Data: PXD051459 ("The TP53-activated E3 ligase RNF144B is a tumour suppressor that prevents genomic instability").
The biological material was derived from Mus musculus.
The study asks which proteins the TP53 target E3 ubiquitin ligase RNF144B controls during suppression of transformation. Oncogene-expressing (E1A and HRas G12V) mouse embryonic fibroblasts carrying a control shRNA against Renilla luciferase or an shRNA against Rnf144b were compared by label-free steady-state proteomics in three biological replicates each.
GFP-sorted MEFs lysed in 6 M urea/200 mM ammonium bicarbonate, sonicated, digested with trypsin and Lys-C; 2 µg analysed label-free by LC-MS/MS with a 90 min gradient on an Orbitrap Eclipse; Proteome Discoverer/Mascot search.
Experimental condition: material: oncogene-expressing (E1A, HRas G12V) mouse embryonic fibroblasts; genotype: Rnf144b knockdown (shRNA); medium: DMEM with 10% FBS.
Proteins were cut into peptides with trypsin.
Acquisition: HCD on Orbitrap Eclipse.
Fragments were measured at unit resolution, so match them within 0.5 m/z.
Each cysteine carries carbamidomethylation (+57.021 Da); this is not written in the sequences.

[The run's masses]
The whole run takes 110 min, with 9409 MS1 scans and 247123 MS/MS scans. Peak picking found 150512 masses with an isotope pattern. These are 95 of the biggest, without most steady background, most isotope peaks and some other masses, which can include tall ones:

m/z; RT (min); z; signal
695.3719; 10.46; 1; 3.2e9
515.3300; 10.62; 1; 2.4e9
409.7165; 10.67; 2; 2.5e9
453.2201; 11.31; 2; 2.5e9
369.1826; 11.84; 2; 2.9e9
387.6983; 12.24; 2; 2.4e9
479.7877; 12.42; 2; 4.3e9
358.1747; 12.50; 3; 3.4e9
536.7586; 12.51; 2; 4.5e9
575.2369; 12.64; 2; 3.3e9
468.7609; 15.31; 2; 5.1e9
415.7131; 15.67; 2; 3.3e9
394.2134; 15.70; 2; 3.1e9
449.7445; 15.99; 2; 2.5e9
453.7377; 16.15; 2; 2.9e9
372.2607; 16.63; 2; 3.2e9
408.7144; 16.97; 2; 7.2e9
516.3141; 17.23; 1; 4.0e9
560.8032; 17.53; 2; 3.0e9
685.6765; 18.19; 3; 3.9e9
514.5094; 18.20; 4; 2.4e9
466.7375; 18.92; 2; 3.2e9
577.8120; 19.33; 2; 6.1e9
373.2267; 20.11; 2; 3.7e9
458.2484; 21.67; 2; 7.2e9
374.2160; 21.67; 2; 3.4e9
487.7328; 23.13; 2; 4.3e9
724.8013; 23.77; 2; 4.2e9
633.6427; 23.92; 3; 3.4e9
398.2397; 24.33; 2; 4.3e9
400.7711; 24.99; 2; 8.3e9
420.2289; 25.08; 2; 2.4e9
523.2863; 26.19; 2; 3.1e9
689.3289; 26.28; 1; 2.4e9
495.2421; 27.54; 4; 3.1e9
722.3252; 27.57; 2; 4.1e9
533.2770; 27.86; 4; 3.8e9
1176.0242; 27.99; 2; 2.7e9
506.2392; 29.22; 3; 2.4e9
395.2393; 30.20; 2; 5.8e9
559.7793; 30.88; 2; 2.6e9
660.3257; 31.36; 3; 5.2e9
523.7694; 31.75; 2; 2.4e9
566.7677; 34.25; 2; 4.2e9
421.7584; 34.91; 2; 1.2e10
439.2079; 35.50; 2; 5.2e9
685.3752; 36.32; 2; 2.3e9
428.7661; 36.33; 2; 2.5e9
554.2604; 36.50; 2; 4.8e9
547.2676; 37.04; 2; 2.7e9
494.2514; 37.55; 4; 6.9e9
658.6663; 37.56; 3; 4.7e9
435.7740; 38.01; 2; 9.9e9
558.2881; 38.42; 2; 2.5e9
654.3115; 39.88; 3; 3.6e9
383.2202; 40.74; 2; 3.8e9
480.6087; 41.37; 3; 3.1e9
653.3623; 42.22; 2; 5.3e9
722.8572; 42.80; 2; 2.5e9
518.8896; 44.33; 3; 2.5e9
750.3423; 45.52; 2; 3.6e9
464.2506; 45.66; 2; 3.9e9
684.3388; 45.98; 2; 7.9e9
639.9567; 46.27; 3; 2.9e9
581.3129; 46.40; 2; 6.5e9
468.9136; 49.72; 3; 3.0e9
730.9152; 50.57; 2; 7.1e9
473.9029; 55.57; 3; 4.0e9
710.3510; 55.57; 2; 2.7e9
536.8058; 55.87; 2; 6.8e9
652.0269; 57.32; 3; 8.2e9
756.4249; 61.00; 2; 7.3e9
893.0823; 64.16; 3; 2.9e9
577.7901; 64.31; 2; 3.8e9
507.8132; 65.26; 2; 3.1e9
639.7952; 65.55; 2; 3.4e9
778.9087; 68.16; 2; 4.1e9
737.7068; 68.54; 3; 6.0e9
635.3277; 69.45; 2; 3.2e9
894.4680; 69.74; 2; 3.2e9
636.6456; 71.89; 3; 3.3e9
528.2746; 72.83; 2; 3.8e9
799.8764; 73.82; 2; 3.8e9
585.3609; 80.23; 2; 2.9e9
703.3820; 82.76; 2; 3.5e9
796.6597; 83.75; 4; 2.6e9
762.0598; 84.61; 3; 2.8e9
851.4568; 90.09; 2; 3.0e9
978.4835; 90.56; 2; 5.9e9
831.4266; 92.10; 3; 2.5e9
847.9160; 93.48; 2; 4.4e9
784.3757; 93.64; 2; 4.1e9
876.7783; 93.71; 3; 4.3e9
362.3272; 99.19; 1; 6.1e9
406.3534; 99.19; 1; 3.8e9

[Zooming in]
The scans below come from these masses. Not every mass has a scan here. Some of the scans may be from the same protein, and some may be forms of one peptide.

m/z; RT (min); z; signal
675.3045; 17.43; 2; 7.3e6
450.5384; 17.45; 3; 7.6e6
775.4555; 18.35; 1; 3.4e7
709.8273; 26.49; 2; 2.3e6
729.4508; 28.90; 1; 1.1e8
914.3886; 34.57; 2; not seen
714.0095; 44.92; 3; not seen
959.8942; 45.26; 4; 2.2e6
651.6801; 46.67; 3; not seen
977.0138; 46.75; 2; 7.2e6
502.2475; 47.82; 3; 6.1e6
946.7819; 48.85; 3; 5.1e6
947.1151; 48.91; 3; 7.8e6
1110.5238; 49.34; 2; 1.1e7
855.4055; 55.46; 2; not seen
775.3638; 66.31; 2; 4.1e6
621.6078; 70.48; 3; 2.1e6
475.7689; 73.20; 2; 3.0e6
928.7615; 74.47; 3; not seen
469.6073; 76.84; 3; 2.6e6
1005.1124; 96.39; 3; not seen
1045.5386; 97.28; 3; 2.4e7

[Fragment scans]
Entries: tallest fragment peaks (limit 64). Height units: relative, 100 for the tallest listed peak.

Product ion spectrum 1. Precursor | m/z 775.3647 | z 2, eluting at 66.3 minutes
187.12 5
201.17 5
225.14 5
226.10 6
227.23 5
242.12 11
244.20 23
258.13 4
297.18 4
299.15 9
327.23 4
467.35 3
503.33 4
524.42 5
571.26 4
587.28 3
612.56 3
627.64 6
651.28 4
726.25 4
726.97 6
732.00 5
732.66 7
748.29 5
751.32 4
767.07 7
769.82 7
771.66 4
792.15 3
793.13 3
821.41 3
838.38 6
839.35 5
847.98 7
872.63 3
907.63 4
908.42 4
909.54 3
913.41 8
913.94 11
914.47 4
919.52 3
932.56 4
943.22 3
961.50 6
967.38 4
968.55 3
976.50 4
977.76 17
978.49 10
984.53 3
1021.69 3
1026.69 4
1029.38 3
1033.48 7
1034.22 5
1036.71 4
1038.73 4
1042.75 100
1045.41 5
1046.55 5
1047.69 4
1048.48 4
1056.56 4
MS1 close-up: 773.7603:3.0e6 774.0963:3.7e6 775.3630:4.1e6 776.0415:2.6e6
Identified fragments: [(244.20, "y(2) +PK"), (913.41, "y(7)"), (297.18, "b(4)"), (467.35, "b(6) +LG"), (524.42, "b(7) +G")]
Candidate: [Gln->pyro-Glu]-QAGGLGGLHWCGEPK
Confidence: good
Protein: Mini-chromosome maintenance complex-binding protein (Mcmbp, Q8R3C0)

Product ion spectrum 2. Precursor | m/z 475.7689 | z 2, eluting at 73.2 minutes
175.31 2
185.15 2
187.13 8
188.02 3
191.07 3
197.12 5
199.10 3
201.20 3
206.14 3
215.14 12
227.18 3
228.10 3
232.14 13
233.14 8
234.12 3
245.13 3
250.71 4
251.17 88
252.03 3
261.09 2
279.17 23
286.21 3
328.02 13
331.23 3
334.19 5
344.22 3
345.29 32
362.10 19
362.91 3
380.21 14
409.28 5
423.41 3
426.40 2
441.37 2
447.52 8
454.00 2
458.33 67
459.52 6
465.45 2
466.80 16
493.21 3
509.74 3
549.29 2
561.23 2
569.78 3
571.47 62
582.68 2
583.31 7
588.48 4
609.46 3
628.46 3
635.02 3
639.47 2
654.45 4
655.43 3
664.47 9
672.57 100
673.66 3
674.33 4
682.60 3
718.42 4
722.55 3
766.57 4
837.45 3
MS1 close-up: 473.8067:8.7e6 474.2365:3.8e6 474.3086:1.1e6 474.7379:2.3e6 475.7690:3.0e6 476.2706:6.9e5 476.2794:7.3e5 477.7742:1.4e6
Identified fragments: [(175.31, "y(1) +R"), (232.14, "y(2) +G"), (345.29, "y(3) +L"), (458.33, "y(4) +L"), (571.47, "y(5) +L"), (672.57, "y(6) +T"), (279.17, "b(2) +DY"), (380.21, "b(3) +T"), (493.21, "b(4) +L"), (215.14, "y(2)-NH3"), (441.37, "y(4)-NH3"), (654.45, "y(6)-H2O"), (328.02, "y(6)-H2O++"), (261.09, "b(2)-H2O"), (362.10, "b(3)-H2O"), (251.17, "a(2)"), (466.80, "prec-H2O++"), (362.91, "b(3)-H2O isotope"), (459.52, "y(4) isotope"), (673.66, "y(6) isotope")]
Candidate: DYTLLLGR
Confidence: firm
Protein: Midasin (Mdn1, A2ANY6)

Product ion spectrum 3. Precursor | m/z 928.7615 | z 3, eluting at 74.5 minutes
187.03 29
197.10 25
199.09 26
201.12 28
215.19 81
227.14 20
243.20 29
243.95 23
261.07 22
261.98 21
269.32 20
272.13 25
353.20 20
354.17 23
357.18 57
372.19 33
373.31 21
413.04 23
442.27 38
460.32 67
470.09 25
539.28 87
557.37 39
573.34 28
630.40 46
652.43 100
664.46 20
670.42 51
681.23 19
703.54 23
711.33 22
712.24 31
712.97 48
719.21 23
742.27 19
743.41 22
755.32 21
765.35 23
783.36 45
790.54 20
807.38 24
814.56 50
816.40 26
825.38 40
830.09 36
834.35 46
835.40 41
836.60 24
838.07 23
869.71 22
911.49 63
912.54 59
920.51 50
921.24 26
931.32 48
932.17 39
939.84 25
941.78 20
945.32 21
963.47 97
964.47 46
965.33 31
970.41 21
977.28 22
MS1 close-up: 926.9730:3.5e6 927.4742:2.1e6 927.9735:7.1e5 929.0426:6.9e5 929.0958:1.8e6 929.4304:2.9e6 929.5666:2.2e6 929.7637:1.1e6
Identified fragments: [(261.07, "y(2) +NK"), (719.21, "y(6)"), (834.35, "y(7) +D"), (963.47, "y(8) +E"), (681.23, "y(12)++"), (372.19, "b(3) +ELE"), (712.24, "b(12)++"), (911.49, "b(16)++"), (573.34, "y(5)-NH3"), (816.40, "y(7)-H2O"), (945.32, "y(8)-H2O"), (354.17, "b(3)-H2O"), (711.33, "b(6)-NH3"), (703.54, "b(12)-H2O++"), (215.19, "a(2)"), (243.20, "b(2) or y(2)-H2O")]
Candidate: ELENIEEHQSVDIATLEDEAEENK
Confidence: good
Protein: Structural maintenance of chromosomes protein 6 (Smc6, Q924W5)

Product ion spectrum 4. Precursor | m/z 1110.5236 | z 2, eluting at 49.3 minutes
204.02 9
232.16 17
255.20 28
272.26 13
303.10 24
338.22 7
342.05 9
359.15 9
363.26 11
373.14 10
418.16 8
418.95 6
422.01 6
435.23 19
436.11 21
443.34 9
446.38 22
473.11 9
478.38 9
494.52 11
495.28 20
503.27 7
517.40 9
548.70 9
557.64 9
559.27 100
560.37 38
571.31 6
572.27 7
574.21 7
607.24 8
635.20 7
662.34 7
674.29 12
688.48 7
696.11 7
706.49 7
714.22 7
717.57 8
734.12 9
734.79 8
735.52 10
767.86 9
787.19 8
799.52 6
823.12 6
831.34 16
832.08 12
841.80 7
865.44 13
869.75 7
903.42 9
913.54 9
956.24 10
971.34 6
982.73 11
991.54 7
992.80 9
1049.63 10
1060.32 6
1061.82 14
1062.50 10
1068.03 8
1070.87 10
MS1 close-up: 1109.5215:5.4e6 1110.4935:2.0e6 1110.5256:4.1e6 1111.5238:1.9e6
Identified fragments: [(272.26, "y(2) +PR"), (359.15, "y(3) +S"), (559.27, "y(5) +LS"), (674.29, "y(6) +D"), (435.23, "b(3) +YRD"), (734.79, "y(13)-H2O++"), (303.10, "b(2)-NH3"), (418.16, "b(3)-NH3"), (706.49, "a(6)"), (560.37, "y(5) isotope")]
Candidate: YRDVAECGPQQELDLSSPR
Confidence: firm
Protein: Mini-chromosome maintenance complex-binding protein (Mcmbp, Q8R3C0)

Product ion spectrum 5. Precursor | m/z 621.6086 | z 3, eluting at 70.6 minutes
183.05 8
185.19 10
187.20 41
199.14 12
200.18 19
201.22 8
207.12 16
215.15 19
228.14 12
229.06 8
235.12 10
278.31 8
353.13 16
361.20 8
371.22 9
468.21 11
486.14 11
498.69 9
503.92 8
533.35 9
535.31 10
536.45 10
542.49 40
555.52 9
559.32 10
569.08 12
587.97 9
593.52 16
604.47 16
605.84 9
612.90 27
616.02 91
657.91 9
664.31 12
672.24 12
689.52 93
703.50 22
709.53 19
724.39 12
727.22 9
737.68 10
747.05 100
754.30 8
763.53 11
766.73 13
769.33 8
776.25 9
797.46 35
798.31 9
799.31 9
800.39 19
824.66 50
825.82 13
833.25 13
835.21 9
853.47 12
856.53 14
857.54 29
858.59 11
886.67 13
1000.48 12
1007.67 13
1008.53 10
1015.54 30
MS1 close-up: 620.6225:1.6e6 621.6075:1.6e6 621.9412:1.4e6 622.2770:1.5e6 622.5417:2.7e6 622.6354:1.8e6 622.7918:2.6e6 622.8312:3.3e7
Identified fragments: [(278.31, "y(4)++"), (498.69, "y(7)++ +YYD"), (542.49, "y(8)++ +S"), (689.52, "y(10)++ +FF"), (747.05, "y(11)++ +D"), (797.46, "y(12)++ +T"), (199.14, "b(2) +[Gln->pyro-Glu]-QS"), (371.22, "b(4) +AT"), (486.14, "b(5) +D"), (766.73, "b(13)++"), (353.13, "b(4)-H2O"), (468.21, "y(3) or b(5)-H2O"), (833.25, "y(6) or y(13)++")]
Candidate: [Gln->pyro-Glu]-QSATDFFSYYDSHRR
Confidence: firm
Protein: MKIAA0225 protein (Nup205, Q6ZQG1)

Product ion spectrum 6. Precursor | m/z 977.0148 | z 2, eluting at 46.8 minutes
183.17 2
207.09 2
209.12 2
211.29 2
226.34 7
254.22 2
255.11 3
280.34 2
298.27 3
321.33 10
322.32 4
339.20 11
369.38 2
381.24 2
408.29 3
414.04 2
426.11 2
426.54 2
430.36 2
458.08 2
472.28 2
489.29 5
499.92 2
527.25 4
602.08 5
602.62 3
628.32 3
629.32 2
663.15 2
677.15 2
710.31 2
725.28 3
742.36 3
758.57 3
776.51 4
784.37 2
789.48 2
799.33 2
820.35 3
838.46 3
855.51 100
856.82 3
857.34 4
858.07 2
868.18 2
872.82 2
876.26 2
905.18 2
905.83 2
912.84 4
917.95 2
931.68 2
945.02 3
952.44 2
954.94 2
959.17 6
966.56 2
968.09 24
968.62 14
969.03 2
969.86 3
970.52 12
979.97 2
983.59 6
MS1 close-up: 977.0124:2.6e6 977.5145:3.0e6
Identified fragments: [(489.29, "y(4)"), (758.57, "y(7) +GVL"), (970.52, "y(9) +DP"), (226.34, "b(2) +KP"), (339.20, "b(3) +I"), (527.25, "b(5) +ST"), (628.32, "b(6) +T"), (742.36, "b(7) +N"), (983.59, "b(9) +LQ"), (255.11, "y(2)-NH3"), (209.12, "b(2)-NH3"), (321.33, "b(3)-H2O"), (408.29, "b(4)-H2O"), (725.28, "b(7)-NH3"), (855.51, "y(8) or b(8)"), (968.09, "prec-H2O++")]
Candidate: KPISTTNLQDPGVLGCPR
Confidence: firm
Protein: MKIAA0225 protein (Nup205, Q6ZQG1)

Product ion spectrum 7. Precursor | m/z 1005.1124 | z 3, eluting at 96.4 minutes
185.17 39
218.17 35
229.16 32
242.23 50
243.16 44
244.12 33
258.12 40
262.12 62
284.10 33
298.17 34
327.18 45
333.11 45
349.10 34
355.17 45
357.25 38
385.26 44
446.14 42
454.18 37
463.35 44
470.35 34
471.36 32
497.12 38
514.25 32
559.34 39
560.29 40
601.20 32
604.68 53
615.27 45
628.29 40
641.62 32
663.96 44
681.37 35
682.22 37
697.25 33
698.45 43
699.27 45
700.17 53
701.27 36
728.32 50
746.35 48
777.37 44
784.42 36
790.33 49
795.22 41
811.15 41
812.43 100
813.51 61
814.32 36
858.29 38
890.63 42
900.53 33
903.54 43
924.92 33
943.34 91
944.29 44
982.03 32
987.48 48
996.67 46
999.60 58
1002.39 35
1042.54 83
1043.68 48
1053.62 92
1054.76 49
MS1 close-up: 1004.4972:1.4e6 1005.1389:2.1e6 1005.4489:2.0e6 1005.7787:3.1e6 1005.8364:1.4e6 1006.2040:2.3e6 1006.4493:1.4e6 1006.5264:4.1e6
Identified fragments: [(218.17, "y(2) +AK"), (349.10, "y(3) +M"), (463.35, "y(4) +N"), (697.25, "y(6) +SF"), (943.34, "y(8) +MD"), (1042.54, "y(9) +V"), (229.16, "b(2) +LD"), (514.25, "b(5) +LN[Deamidated]G"), (628.29, "b(6) +N"), (699.27, "b(7) +A"), (858.29, "b(16)++"), (812.43, "y(7) or b(8)"), (944.29, "y(8) isotope"), (1043.68, "y(9) isotope")]
Candidate: LDLN[Deamidated]GNALGEEGCEQLQEVMDSFNMAK
Confidence: fair
Protein: Ran GTPase-activating protein 1 (Rangap1, P46061), if the peptide is right

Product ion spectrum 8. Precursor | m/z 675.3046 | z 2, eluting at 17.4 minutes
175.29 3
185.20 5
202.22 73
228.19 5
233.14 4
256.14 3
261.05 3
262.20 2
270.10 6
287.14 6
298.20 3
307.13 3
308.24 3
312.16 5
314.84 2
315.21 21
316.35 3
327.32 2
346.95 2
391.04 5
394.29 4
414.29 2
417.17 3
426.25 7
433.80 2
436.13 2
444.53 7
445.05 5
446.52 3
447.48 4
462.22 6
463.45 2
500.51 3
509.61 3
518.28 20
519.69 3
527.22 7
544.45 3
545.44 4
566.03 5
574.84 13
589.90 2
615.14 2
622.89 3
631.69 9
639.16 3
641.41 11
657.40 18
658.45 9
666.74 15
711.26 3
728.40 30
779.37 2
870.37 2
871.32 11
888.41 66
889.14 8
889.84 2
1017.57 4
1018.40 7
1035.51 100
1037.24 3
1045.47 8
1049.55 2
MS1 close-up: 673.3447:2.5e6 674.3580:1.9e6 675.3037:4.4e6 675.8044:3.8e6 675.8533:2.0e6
Identified fragments: [(175.29, "y(1) +R"), (426.25, "y(3) +NH"), (527.22, "y(4) +T"), (641.41, "y(5) +N"), (728.40, "y(6) +S"), (888.41, "y(7) +C"), (1035.51, "y(8) +F"), (518.28, "y(8)++"), (574.84, "y(9)++ +I"), (631.69, "y(10)++ +N"), (202.22, "b(2) +SN"), (315.21, "b(3) +I"), (462.22, "b(4) +F"), (870.37, "y(7)-H2O"), (871.32, "y(7)-NH3"), (1017.57, "y(8)-H2O"), (185.20, "b(2)-NH3"), (298.20, "b(3)-NH3"), (287.14, "a(3)")]
Candidate: SNIFCSNTNHR
Confidence: firm
Protein: Protein PML (Pml, Q60953)

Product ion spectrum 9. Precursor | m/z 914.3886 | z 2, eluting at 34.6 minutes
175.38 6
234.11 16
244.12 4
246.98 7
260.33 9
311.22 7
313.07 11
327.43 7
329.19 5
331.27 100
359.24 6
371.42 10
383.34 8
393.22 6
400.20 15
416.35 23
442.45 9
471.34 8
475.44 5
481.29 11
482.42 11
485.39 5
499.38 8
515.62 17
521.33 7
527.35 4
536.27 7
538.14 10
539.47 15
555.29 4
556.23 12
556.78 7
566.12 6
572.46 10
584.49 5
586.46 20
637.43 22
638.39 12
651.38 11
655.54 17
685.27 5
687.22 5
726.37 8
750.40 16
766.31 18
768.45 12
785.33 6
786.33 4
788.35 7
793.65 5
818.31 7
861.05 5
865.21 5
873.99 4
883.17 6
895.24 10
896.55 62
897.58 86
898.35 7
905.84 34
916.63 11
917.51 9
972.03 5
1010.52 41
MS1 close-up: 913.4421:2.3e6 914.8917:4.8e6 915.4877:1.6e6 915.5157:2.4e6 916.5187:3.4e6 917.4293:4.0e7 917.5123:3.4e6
Identified fragments: [(234.11, "y(2) +SK"), (331.27, "y(3) +P"), (572.46, "y(5) +LQ"), (244.12, "b(2) +RS"), (536.27, "b(4) +YE"), (651.38, "b(5) +D"), (766.31, "b(6) +D"), (895.24, "b(7) +E"), (1010.52, "b(8) +D"), (905.84, "prec-H2O++")]
Candidate: RSYEDDEDMDLQPSK
Confidence: firm
Protein: Mini-chromosome maintenance complex-binding protein (Mcmbp, Q8R3C0)

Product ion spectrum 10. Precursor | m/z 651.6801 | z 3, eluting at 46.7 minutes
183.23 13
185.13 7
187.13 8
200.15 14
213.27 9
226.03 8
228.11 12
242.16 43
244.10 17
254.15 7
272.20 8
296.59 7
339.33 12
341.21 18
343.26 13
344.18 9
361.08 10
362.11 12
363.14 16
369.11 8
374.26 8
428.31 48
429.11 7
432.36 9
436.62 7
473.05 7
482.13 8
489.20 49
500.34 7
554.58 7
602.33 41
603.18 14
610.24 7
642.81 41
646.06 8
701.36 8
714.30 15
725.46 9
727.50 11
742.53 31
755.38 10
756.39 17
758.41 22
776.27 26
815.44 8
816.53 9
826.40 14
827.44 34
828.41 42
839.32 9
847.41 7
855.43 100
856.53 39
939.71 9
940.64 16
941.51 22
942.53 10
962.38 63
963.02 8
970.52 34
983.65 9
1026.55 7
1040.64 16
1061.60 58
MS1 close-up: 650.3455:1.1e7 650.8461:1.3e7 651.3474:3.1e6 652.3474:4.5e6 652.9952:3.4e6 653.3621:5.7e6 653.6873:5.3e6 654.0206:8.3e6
The same neutral mass as scan 6, in a different charge state and at about the same time. The peaks in common include that scan's b(2), b(3), b(7), b(9), y(4), y(7) and y(9).
Identified fragments: [(272.20, "y(2) +PR"), (432.36, "y(3) +C"), (489.20, "y(4) +G"), (602.33, "y(5) +L"), (701.36, "y(6) +V"), (758.41, "y(7) +G"), (855.43, "y(8) +P"), (970.52, "y(9) +D"), (226.03, "b(2) +KP"), (339.33, "b(3) +I"), (742.53, "b(7)"), (983.65, "b(9) +LQ"), (254.15, "y(2)-H2O"), (755.38, "y(14)-H2O++"), (725.46, "b(7)-NH3"), (428.31, "b(8)++ or y(8)++"), (646.06, "prec-H2O+++"), (603.18, "y(5) isotope"), (856.53, "y(8) isotope")]
Candidate: KPISTTNLQDPGVLGCPR
Confidence: firm
Protein: MKIAA0225 protein (Nup205, Q6ZQG1)

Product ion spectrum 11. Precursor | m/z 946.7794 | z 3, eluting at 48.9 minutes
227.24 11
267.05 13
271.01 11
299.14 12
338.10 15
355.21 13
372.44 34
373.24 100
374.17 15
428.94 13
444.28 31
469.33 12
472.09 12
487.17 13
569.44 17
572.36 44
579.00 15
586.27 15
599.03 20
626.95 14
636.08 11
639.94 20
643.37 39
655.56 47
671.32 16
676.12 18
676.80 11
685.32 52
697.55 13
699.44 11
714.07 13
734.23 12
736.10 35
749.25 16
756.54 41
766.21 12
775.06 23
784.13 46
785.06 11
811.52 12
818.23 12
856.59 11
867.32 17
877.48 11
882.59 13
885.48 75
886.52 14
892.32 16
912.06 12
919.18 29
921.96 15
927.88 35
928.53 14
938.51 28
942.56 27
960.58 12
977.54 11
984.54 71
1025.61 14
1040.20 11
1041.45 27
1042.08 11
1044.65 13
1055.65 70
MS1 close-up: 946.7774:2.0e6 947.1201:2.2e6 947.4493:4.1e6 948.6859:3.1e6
Identified fragments: [(373.24, "y(3) +PEK"), (444.28, "y(4) +A"), (572.36, "y(6) +GA"), (643.37, "y(7) +A"), (756.54, "y(8) +L"), (885.48, "y(9) +E"), (984.54, "y(10) +V"), (1055.65, "y(11) +A"), (671.32, "y(14)++ +SAQ"), (267.05, "b(2) +EH"), (338.10, "b(3) +A"), (1041.45, "b(10)"), (579.00, "b(11)++ +D"), (636.08, "b(12)++ +N"), (685.32, "b(13)++ +V"), (892.32, "b(17)++"), (927.88, "b(18)++ +A"), (1042.08, "b(20)++ +VE"), (355.21, "y(3)-H2O"), (867.32, "b(8)-H2O"), (977.54, "y(20)++ or b(19)++"), (374.17, "y(3) isotope"), (886.52, "y(9) isotope")]
Candidate: EHATCGQTGVDNVQSAQAVELAGAAPEK
Confidence: firm
Protein: Midasin (Mdn1, A2ANY6)

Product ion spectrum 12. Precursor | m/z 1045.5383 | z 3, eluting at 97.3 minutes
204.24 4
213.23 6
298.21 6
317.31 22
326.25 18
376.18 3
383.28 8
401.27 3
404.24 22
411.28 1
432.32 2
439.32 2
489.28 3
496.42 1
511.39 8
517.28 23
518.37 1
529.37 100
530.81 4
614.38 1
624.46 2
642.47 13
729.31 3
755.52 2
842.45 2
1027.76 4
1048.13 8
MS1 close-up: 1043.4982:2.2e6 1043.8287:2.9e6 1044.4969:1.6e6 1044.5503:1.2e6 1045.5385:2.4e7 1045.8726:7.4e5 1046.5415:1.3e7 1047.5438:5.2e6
Identified fragments: [(401.27, "y(3) +ILR"), (213.23, "b(2) +VI"), (614.38, "b(6)"), (376.18, "b(7)++ +H"), (383.28, "y(3)-H2O")]
Candidate: VIGQ[Deamidated]SKHPSLADRDSMPYTNAVVHEILR
Confidence: tentative
Next best: VIGQSKHPSLADRDSMPYTN[Deamidated]AVVHEILR (speculative)
The peaks do not settle the modification site.
Protein: unspecific monooxygenase (Cyp2j13, Q3UNV4), if the peptide is right

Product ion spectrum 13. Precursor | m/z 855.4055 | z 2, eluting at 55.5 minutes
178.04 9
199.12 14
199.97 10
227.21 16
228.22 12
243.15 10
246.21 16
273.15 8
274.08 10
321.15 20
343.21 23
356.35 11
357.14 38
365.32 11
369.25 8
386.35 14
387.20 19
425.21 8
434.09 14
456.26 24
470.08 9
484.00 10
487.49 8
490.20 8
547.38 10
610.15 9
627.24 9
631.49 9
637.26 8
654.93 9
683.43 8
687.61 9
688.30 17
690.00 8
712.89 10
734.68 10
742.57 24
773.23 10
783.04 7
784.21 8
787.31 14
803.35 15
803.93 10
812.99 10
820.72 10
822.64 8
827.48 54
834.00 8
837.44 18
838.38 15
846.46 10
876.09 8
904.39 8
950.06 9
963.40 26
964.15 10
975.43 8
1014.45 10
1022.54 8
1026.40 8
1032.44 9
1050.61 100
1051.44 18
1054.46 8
Identified fragments: [(246.21, "y(2) +VK"), (487.49, "y(4) +IQ"), (688.30, "y(6) +SN"), (803.35, "y(7) +N[Deamidated]"), (963.40, "y(8) +C"), (1050.61, "y(9) +S"), (742.57, "y(12)++ +CCI"), (227.21, "b(2) +IL"), (387.20, "b(3) +C"), (547.38, "b(4) +C"), (1022.54, "b(8)"), (357.14, "y(3)-NH3"), (1032.44, "y(9)-H2O"), (369.25, "b(3)-H2O"), (199.12, "a(2)"), (846.46, "prec-H2O++"), (1051.44, "y(9) isotope")]
Candidate: ILCCISCN[Deamidated]SNIQVK
Confidence: good
Next best: ILCCISCNSN[Deamidated]IQVK (speculative)
The peaks do not settle the modification site.
Protein: MKIAA0225 protein (Nup205, Q6ZQG1)

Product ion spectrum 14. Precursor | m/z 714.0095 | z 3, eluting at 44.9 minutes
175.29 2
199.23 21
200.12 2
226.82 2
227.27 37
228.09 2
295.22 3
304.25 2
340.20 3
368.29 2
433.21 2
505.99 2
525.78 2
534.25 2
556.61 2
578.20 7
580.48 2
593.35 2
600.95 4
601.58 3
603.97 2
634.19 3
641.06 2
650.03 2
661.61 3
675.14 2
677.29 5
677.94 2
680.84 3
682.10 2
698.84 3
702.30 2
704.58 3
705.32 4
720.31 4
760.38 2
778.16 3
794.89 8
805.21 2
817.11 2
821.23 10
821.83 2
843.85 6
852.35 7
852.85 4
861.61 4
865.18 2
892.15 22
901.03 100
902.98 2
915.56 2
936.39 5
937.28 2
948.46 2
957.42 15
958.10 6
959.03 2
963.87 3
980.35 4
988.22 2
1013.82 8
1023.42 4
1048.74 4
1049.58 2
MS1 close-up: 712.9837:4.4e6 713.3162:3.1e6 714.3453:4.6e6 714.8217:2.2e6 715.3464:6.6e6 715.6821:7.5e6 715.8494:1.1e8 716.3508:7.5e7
Identified fragments: [(304.25, "y(2) +ER"), (433.21, "y(3) +E"), (534.25, "y(4) +T"), (720.31, "y(6) +GE"), (821.23, "y(7) +T"), (936.39, "y(8) +D"), (1023.42, "y(9) +S"), (680.84, "y(12)++ +HVT"), (852.35, "y(15)++ +N[Deamidated]NN"), (901.03, "y(16)++ +P"), (957.42, "y(17)++ +L"), (227.27, "b(2) +IL"), (340.20, "b(3) +L"), (892.15, "y(16)-H2O++"), (199.23, "a(2)"), (794.89, "y(14)++ or b(15)-H2O++"), (937.28, "y(8) isotope")]
Candidate: ILLPN[Deamidated]NNHVTSDTGETEER
Confidence: fair
Next best: ILLPNNN[Deamidated]HVTSDTGETEER (speculative); ILLPNN[Deamidated]NHVTSDTGETEER (speculative)
The peaks do not settle the modification site.
Protein: Protein PML (Pml, Q60953)

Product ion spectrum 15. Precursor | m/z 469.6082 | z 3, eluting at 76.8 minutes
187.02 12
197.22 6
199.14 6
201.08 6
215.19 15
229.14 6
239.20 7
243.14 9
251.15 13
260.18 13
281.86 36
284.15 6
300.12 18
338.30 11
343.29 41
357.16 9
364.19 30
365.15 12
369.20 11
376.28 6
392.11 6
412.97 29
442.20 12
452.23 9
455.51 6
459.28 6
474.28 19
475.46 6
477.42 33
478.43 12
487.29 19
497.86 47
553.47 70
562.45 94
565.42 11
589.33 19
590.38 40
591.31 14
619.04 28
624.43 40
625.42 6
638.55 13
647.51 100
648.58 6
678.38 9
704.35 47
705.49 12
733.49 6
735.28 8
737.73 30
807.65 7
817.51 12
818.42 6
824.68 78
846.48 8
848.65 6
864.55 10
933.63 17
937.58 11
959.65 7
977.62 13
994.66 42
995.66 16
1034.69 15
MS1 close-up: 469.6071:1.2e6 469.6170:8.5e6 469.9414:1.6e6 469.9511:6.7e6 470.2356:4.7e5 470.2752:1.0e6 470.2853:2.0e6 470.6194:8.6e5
Identified fragments: [(343.29, "y(3) +PVK"), (474.28, "y(4) +M"), (589.33, "y(5) +D"), (704.35, "y(6) +D"), (817.51, "y(7) +L"), (647.51, "y(11)++"), (364.19, "b(3) +LLH"), (477.42, "b(4) +L"), (239.20, "b(4)++"), (590.38, "b(5) +L"), (933.63, "b(8) +LDD"), (229.14, "y(2)-NH3"), (638.55, "y(11)-H2O++"), (459.28, "b(4)-H2O"), (199.14, "a(2)"), (562.45, "a(5)"), (475.46, "y(4) isotope"), (478.43, "b(4) isotope"), (591.31, "b(5) isotope"), (705.49, "y(6) isotope")]
Candidate: LLHLLLDDMPVK
Confidence: firm
Protein: MKIAA0225 protein (Nup205, Q6ZQG1)

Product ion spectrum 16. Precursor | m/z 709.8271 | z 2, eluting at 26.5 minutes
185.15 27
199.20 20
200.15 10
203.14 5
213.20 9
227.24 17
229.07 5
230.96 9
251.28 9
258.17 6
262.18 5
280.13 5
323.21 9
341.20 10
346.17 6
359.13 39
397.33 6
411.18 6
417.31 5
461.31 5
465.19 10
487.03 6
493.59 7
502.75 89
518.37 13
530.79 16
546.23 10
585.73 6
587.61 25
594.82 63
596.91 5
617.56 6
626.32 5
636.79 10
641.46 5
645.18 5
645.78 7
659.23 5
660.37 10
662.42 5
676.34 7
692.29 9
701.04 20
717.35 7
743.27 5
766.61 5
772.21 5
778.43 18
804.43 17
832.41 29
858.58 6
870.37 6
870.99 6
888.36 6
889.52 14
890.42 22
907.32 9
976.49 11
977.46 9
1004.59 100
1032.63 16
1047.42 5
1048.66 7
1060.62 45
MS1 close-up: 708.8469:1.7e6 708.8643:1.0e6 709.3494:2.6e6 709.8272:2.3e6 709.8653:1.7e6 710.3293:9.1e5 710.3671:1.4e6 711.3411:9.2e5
Identified fragments: [(346.17, "y(3) +AQK"), (417.31, "y(4) +A"), (518.37, "y(5) +T"), (778.43, "y(7) +ME"), (907.32, "y(8) +E"), (1004.59, "y(9) +P"), (502.75, "y(9)++"), (546.23, "y(10)++ +S"), (594.82, "y(11)++ +P"), (230.96, "b(2) +ET"), (641.46, "b(6)"), (772.21, "b(7) +M"), (258.17, "y(2)-NH3"), (889.52, "y(8)-H2O"), (890.42, "y(8)-NH3"), (213.20, "b(2)-H2O"), (397.33, "b(4)-H2O"), (203.14, "a(2)"), (701.04, "prec-H2O++")]
Candidate: ETPSPEMETAAQK
Confidence: firm
Protein: Unconventional myosin-IXb (Myo9b, Q9QY06)

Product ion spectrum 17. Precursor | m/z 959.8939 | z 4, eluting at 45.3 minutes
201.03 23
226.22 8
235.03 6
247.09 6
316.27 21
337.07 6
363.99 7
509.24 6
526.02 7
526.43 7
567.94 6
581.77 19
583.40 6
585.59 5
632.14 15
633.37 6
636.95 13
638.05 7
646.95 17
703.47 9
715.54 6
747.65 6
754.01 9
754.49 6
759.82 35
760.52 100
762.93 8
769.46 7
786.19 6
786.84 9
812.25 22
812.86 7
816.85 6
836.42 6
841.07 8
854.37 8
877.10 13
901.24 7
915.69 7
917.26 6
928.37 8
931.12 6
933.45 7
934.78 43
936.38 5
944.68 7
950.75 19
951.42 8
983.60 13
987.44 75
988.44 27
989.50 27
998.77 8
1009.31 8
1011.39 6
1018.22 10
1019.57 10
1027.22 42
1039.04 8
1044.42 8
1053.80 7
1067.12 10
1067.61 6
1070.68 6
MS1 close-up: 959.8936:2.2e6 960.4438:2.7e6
Identified fragments: [(632.14, "y(6)"), (987.44, "y(9) +PEE"), (812.25, "y(15)++"), (877.10, "y(16)++ +E"), (934.78, "y(17)++ +D"), (1027.22, "y(19)++ +GQ"), (201.03, "b(2) +TV"), (316.27, "b(3) +D"), (950.75, "b(26)+++"), (988.44, "y(9) isotope")]
Candidate: TVDMEETDHEIEEPGAGQDEGESPHEPEEGPSEDK as its M+1 isotope
Confidence: good
Protein: Midasin (Mdn1, A2ANY6)

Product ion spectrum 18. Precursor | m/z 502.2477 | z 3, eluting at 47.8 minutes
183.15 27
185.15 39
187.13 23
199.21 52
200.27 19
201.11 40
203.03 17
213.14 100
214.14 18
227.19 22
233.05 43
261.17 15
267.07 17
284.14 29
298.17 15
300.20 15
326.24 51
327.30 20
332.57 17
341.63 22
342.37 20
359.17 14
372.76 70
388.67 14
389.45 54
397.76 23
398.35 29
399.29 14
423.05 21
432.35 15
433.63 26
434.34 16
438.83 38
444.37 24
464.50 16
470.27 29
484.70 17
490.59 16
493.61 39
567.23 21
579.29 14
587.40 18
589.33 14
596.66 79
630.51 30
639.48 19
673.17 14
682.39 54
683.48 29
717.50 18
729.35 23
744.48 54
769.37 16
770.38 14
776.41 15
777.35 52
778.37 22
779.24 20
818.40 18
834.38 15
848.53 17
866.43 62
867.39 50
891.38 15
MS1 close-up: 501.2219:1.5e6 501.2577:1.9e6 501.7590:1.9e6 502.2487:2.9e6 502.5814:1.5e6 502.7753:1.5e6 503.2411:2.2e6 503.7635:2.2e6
Identified fragments: [(284.14, "y(2) +HK"), (470.27, "y(4) +AD"), (682.39, "y(6) +PD"), (769.37, "y(7) +S"), (866.43, "y(8) +P"), (490.59, "y(9)++ +L"), (596.66, "y(11)++ +PD"), (201.11, "b(2) +EA"), (567.23, "y(5)-H2O"), (683.48, "y(6) isotope")]
Candidate: EALPDLPSPDADHK
Confidence: firm
Protein: Centromere/kinetochore protein zw10 homolog (Zw10, O54692)

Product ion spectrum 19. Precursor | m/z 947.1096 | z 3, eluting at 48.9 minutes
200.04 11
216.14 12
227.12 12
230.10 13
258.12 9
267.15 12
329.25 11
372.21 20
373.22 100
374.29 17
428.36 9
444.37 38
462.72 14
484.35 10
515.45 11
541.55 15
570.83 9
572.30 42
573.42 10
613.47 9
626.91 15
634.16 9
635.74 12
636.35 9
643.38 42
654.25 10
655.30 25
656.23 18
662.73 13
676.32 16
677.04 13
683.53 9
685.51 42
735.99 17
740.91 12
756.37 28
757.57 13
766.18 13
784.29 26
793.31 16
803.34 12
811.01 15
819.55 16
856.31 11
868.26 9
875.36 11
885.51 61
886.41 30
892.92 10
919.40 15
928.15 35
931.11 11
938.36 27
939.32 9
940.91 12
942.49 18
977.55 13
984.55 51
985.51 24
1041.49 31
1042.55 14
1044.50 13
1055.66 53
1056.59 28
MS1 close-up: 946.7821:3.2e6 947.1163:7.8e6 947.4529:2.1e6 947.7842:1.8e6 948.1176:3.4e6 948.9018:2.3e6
Relative to scan 11, this peptide measures about 0.99 Da heavier. Shared peaks include that scan's b(18)++, y(3), y(4), y(6), y(7), y(9), y(10) and y(11).
Identified fragments: [(373.22, "y(3) +PEK"), (444.37, "y(4) +A"), (515.45, "y(5) +A"), (572.30, "y(6) +G"), (643.38, "y(7) +A"), (885.51, "y(9) +EL"), (984.55, "y(10) +V"), (1055.66, "y(11) +A"), (267.15, "b(2) +EH"), (784.29, "b(7)"), (942.49, "b(9) +TG"), (1041.49, "b(10) +V"), (636.35, "b(12)++ +DN[Deamidated]"), (793.31, "b(15)++ +VQS"), (892.92, "b(17)++ +AQ"), (928.15, "b(18)++ +A"), (756.37, "y(8) or a(7)"), (374.29, "y(3) isotope"), (573.42, "y(6) isotope"), (886.41, "y(9) isotope"), (985.51, "y(10) isotope"), (1056.59, "y(11) isotope")]
Candidate: EHATCGQTGVDN[Deamidated]VQSAQAVELAGAAPEK
Confidence: tentative
Next best: EHATCGQTGVDNVQ[Deamidated]SAQAVELAGAAPEK (speculative); EHATCGQTGVDNVQSAQ[Deamidated]AVELAGAAPEK (speculative)
The peaks do not settle the modification site.
Protein: Midasin (Mdn1, A2ANY6)

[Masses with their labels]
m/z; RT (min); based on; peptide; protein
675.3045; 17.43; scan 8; SNIFCSNTNHR; Pml
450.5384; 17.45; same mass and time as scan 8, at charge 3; SNIFCSNTNHR; Pml
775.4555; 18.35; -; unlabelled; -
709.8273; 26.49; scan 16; ETPSPEMETAAQK; Myo9b
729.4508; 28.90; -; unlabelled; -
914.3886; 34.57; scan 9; RSYEDDEDMDLQPSK; Mcmbp
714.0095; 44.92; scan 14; ILLPN[Deamidated]NNHVTSDTGETEER (site uncertain); Pml
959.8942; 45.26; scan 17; TVDMEETDHEIEEPGAGQDEGESPHEPEEGPSEDK as its M+1 isotope; Mdn1
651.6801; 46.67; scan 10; KPISTTNLQDPGVLGCPR; Nup205
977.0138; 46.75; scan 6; KPISTTNLQDPGVLGCPR; Nup205
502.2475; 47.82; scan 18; EALPDLPSPDADHK; Zw10
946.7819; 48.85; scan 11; EHATCGQTGVDNVQSAQAVELAGAAPEK; Mdn1
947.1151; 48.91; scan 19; EHATCGQTGVDN[Deamidated]VQSAQAVELAGAAPEK (site uncertain); Mdn1
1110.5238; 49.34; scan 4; YRDVAECGPQQELDLSSPR; Mcmbp
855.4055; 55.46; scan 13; ILCCISCN[Deamidated]SNIQVK (site uncertain); Nup205
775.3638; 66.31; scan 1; [Gln->pyro-Glu]-QAGGLGGLHWCGEPK; Mcmbp
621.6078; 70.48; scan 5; [Gln->pyro-Glu]-QSATDFFSYYDSHRR; Nup205
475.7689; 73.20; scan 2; DYTLLLGR; Mdn1
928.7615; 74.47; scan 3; ELENIEEHQSVDIATLEDEAEENK; Smc6
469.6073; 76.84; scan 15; LLHLLLDDMPVK; Nup205
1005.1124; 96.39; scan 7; LDLN[Deamidated]GNALGEEGCEQLQEVMDSFNMAK (uncertain); Rangap1, if the peptide is right
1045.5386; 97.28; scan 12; VIGQ[Deamidated]SKHPSLADRDSMPYTNAVVHEILR (uncertain); Cyp2j13, if the peptide is right

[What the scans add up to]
- Scans 1, 4 and 9: 3 peptides of Mini-chromosome maintenance complex-binding protein (Mcmbp, Q8R3C0). These scans cover residues 102-120, 166-180 and 190-204 of its 642 residues.
- Scans 2, 11, 17 and 19: 3 peptides of Midasin (Mdn1, A2ANY6). These scans cover residues 56-63, 4905-4939 and 5026-5053 of its 5589 residues.
- Scans 5, 6, 10, 13 and 15: 4 peptides of MKIAA0225 protein (Nup205, Q6ZQG1). These scans cover residues 978-991, 1072-1089, 1198-1209 and 1881-1895 of its 2067 residues.
- Scans 8 and 14: 2 peptides of Protein PML (Pml, Q60953). These scans cover residues 189-199 and 547-565 of its 885 residues.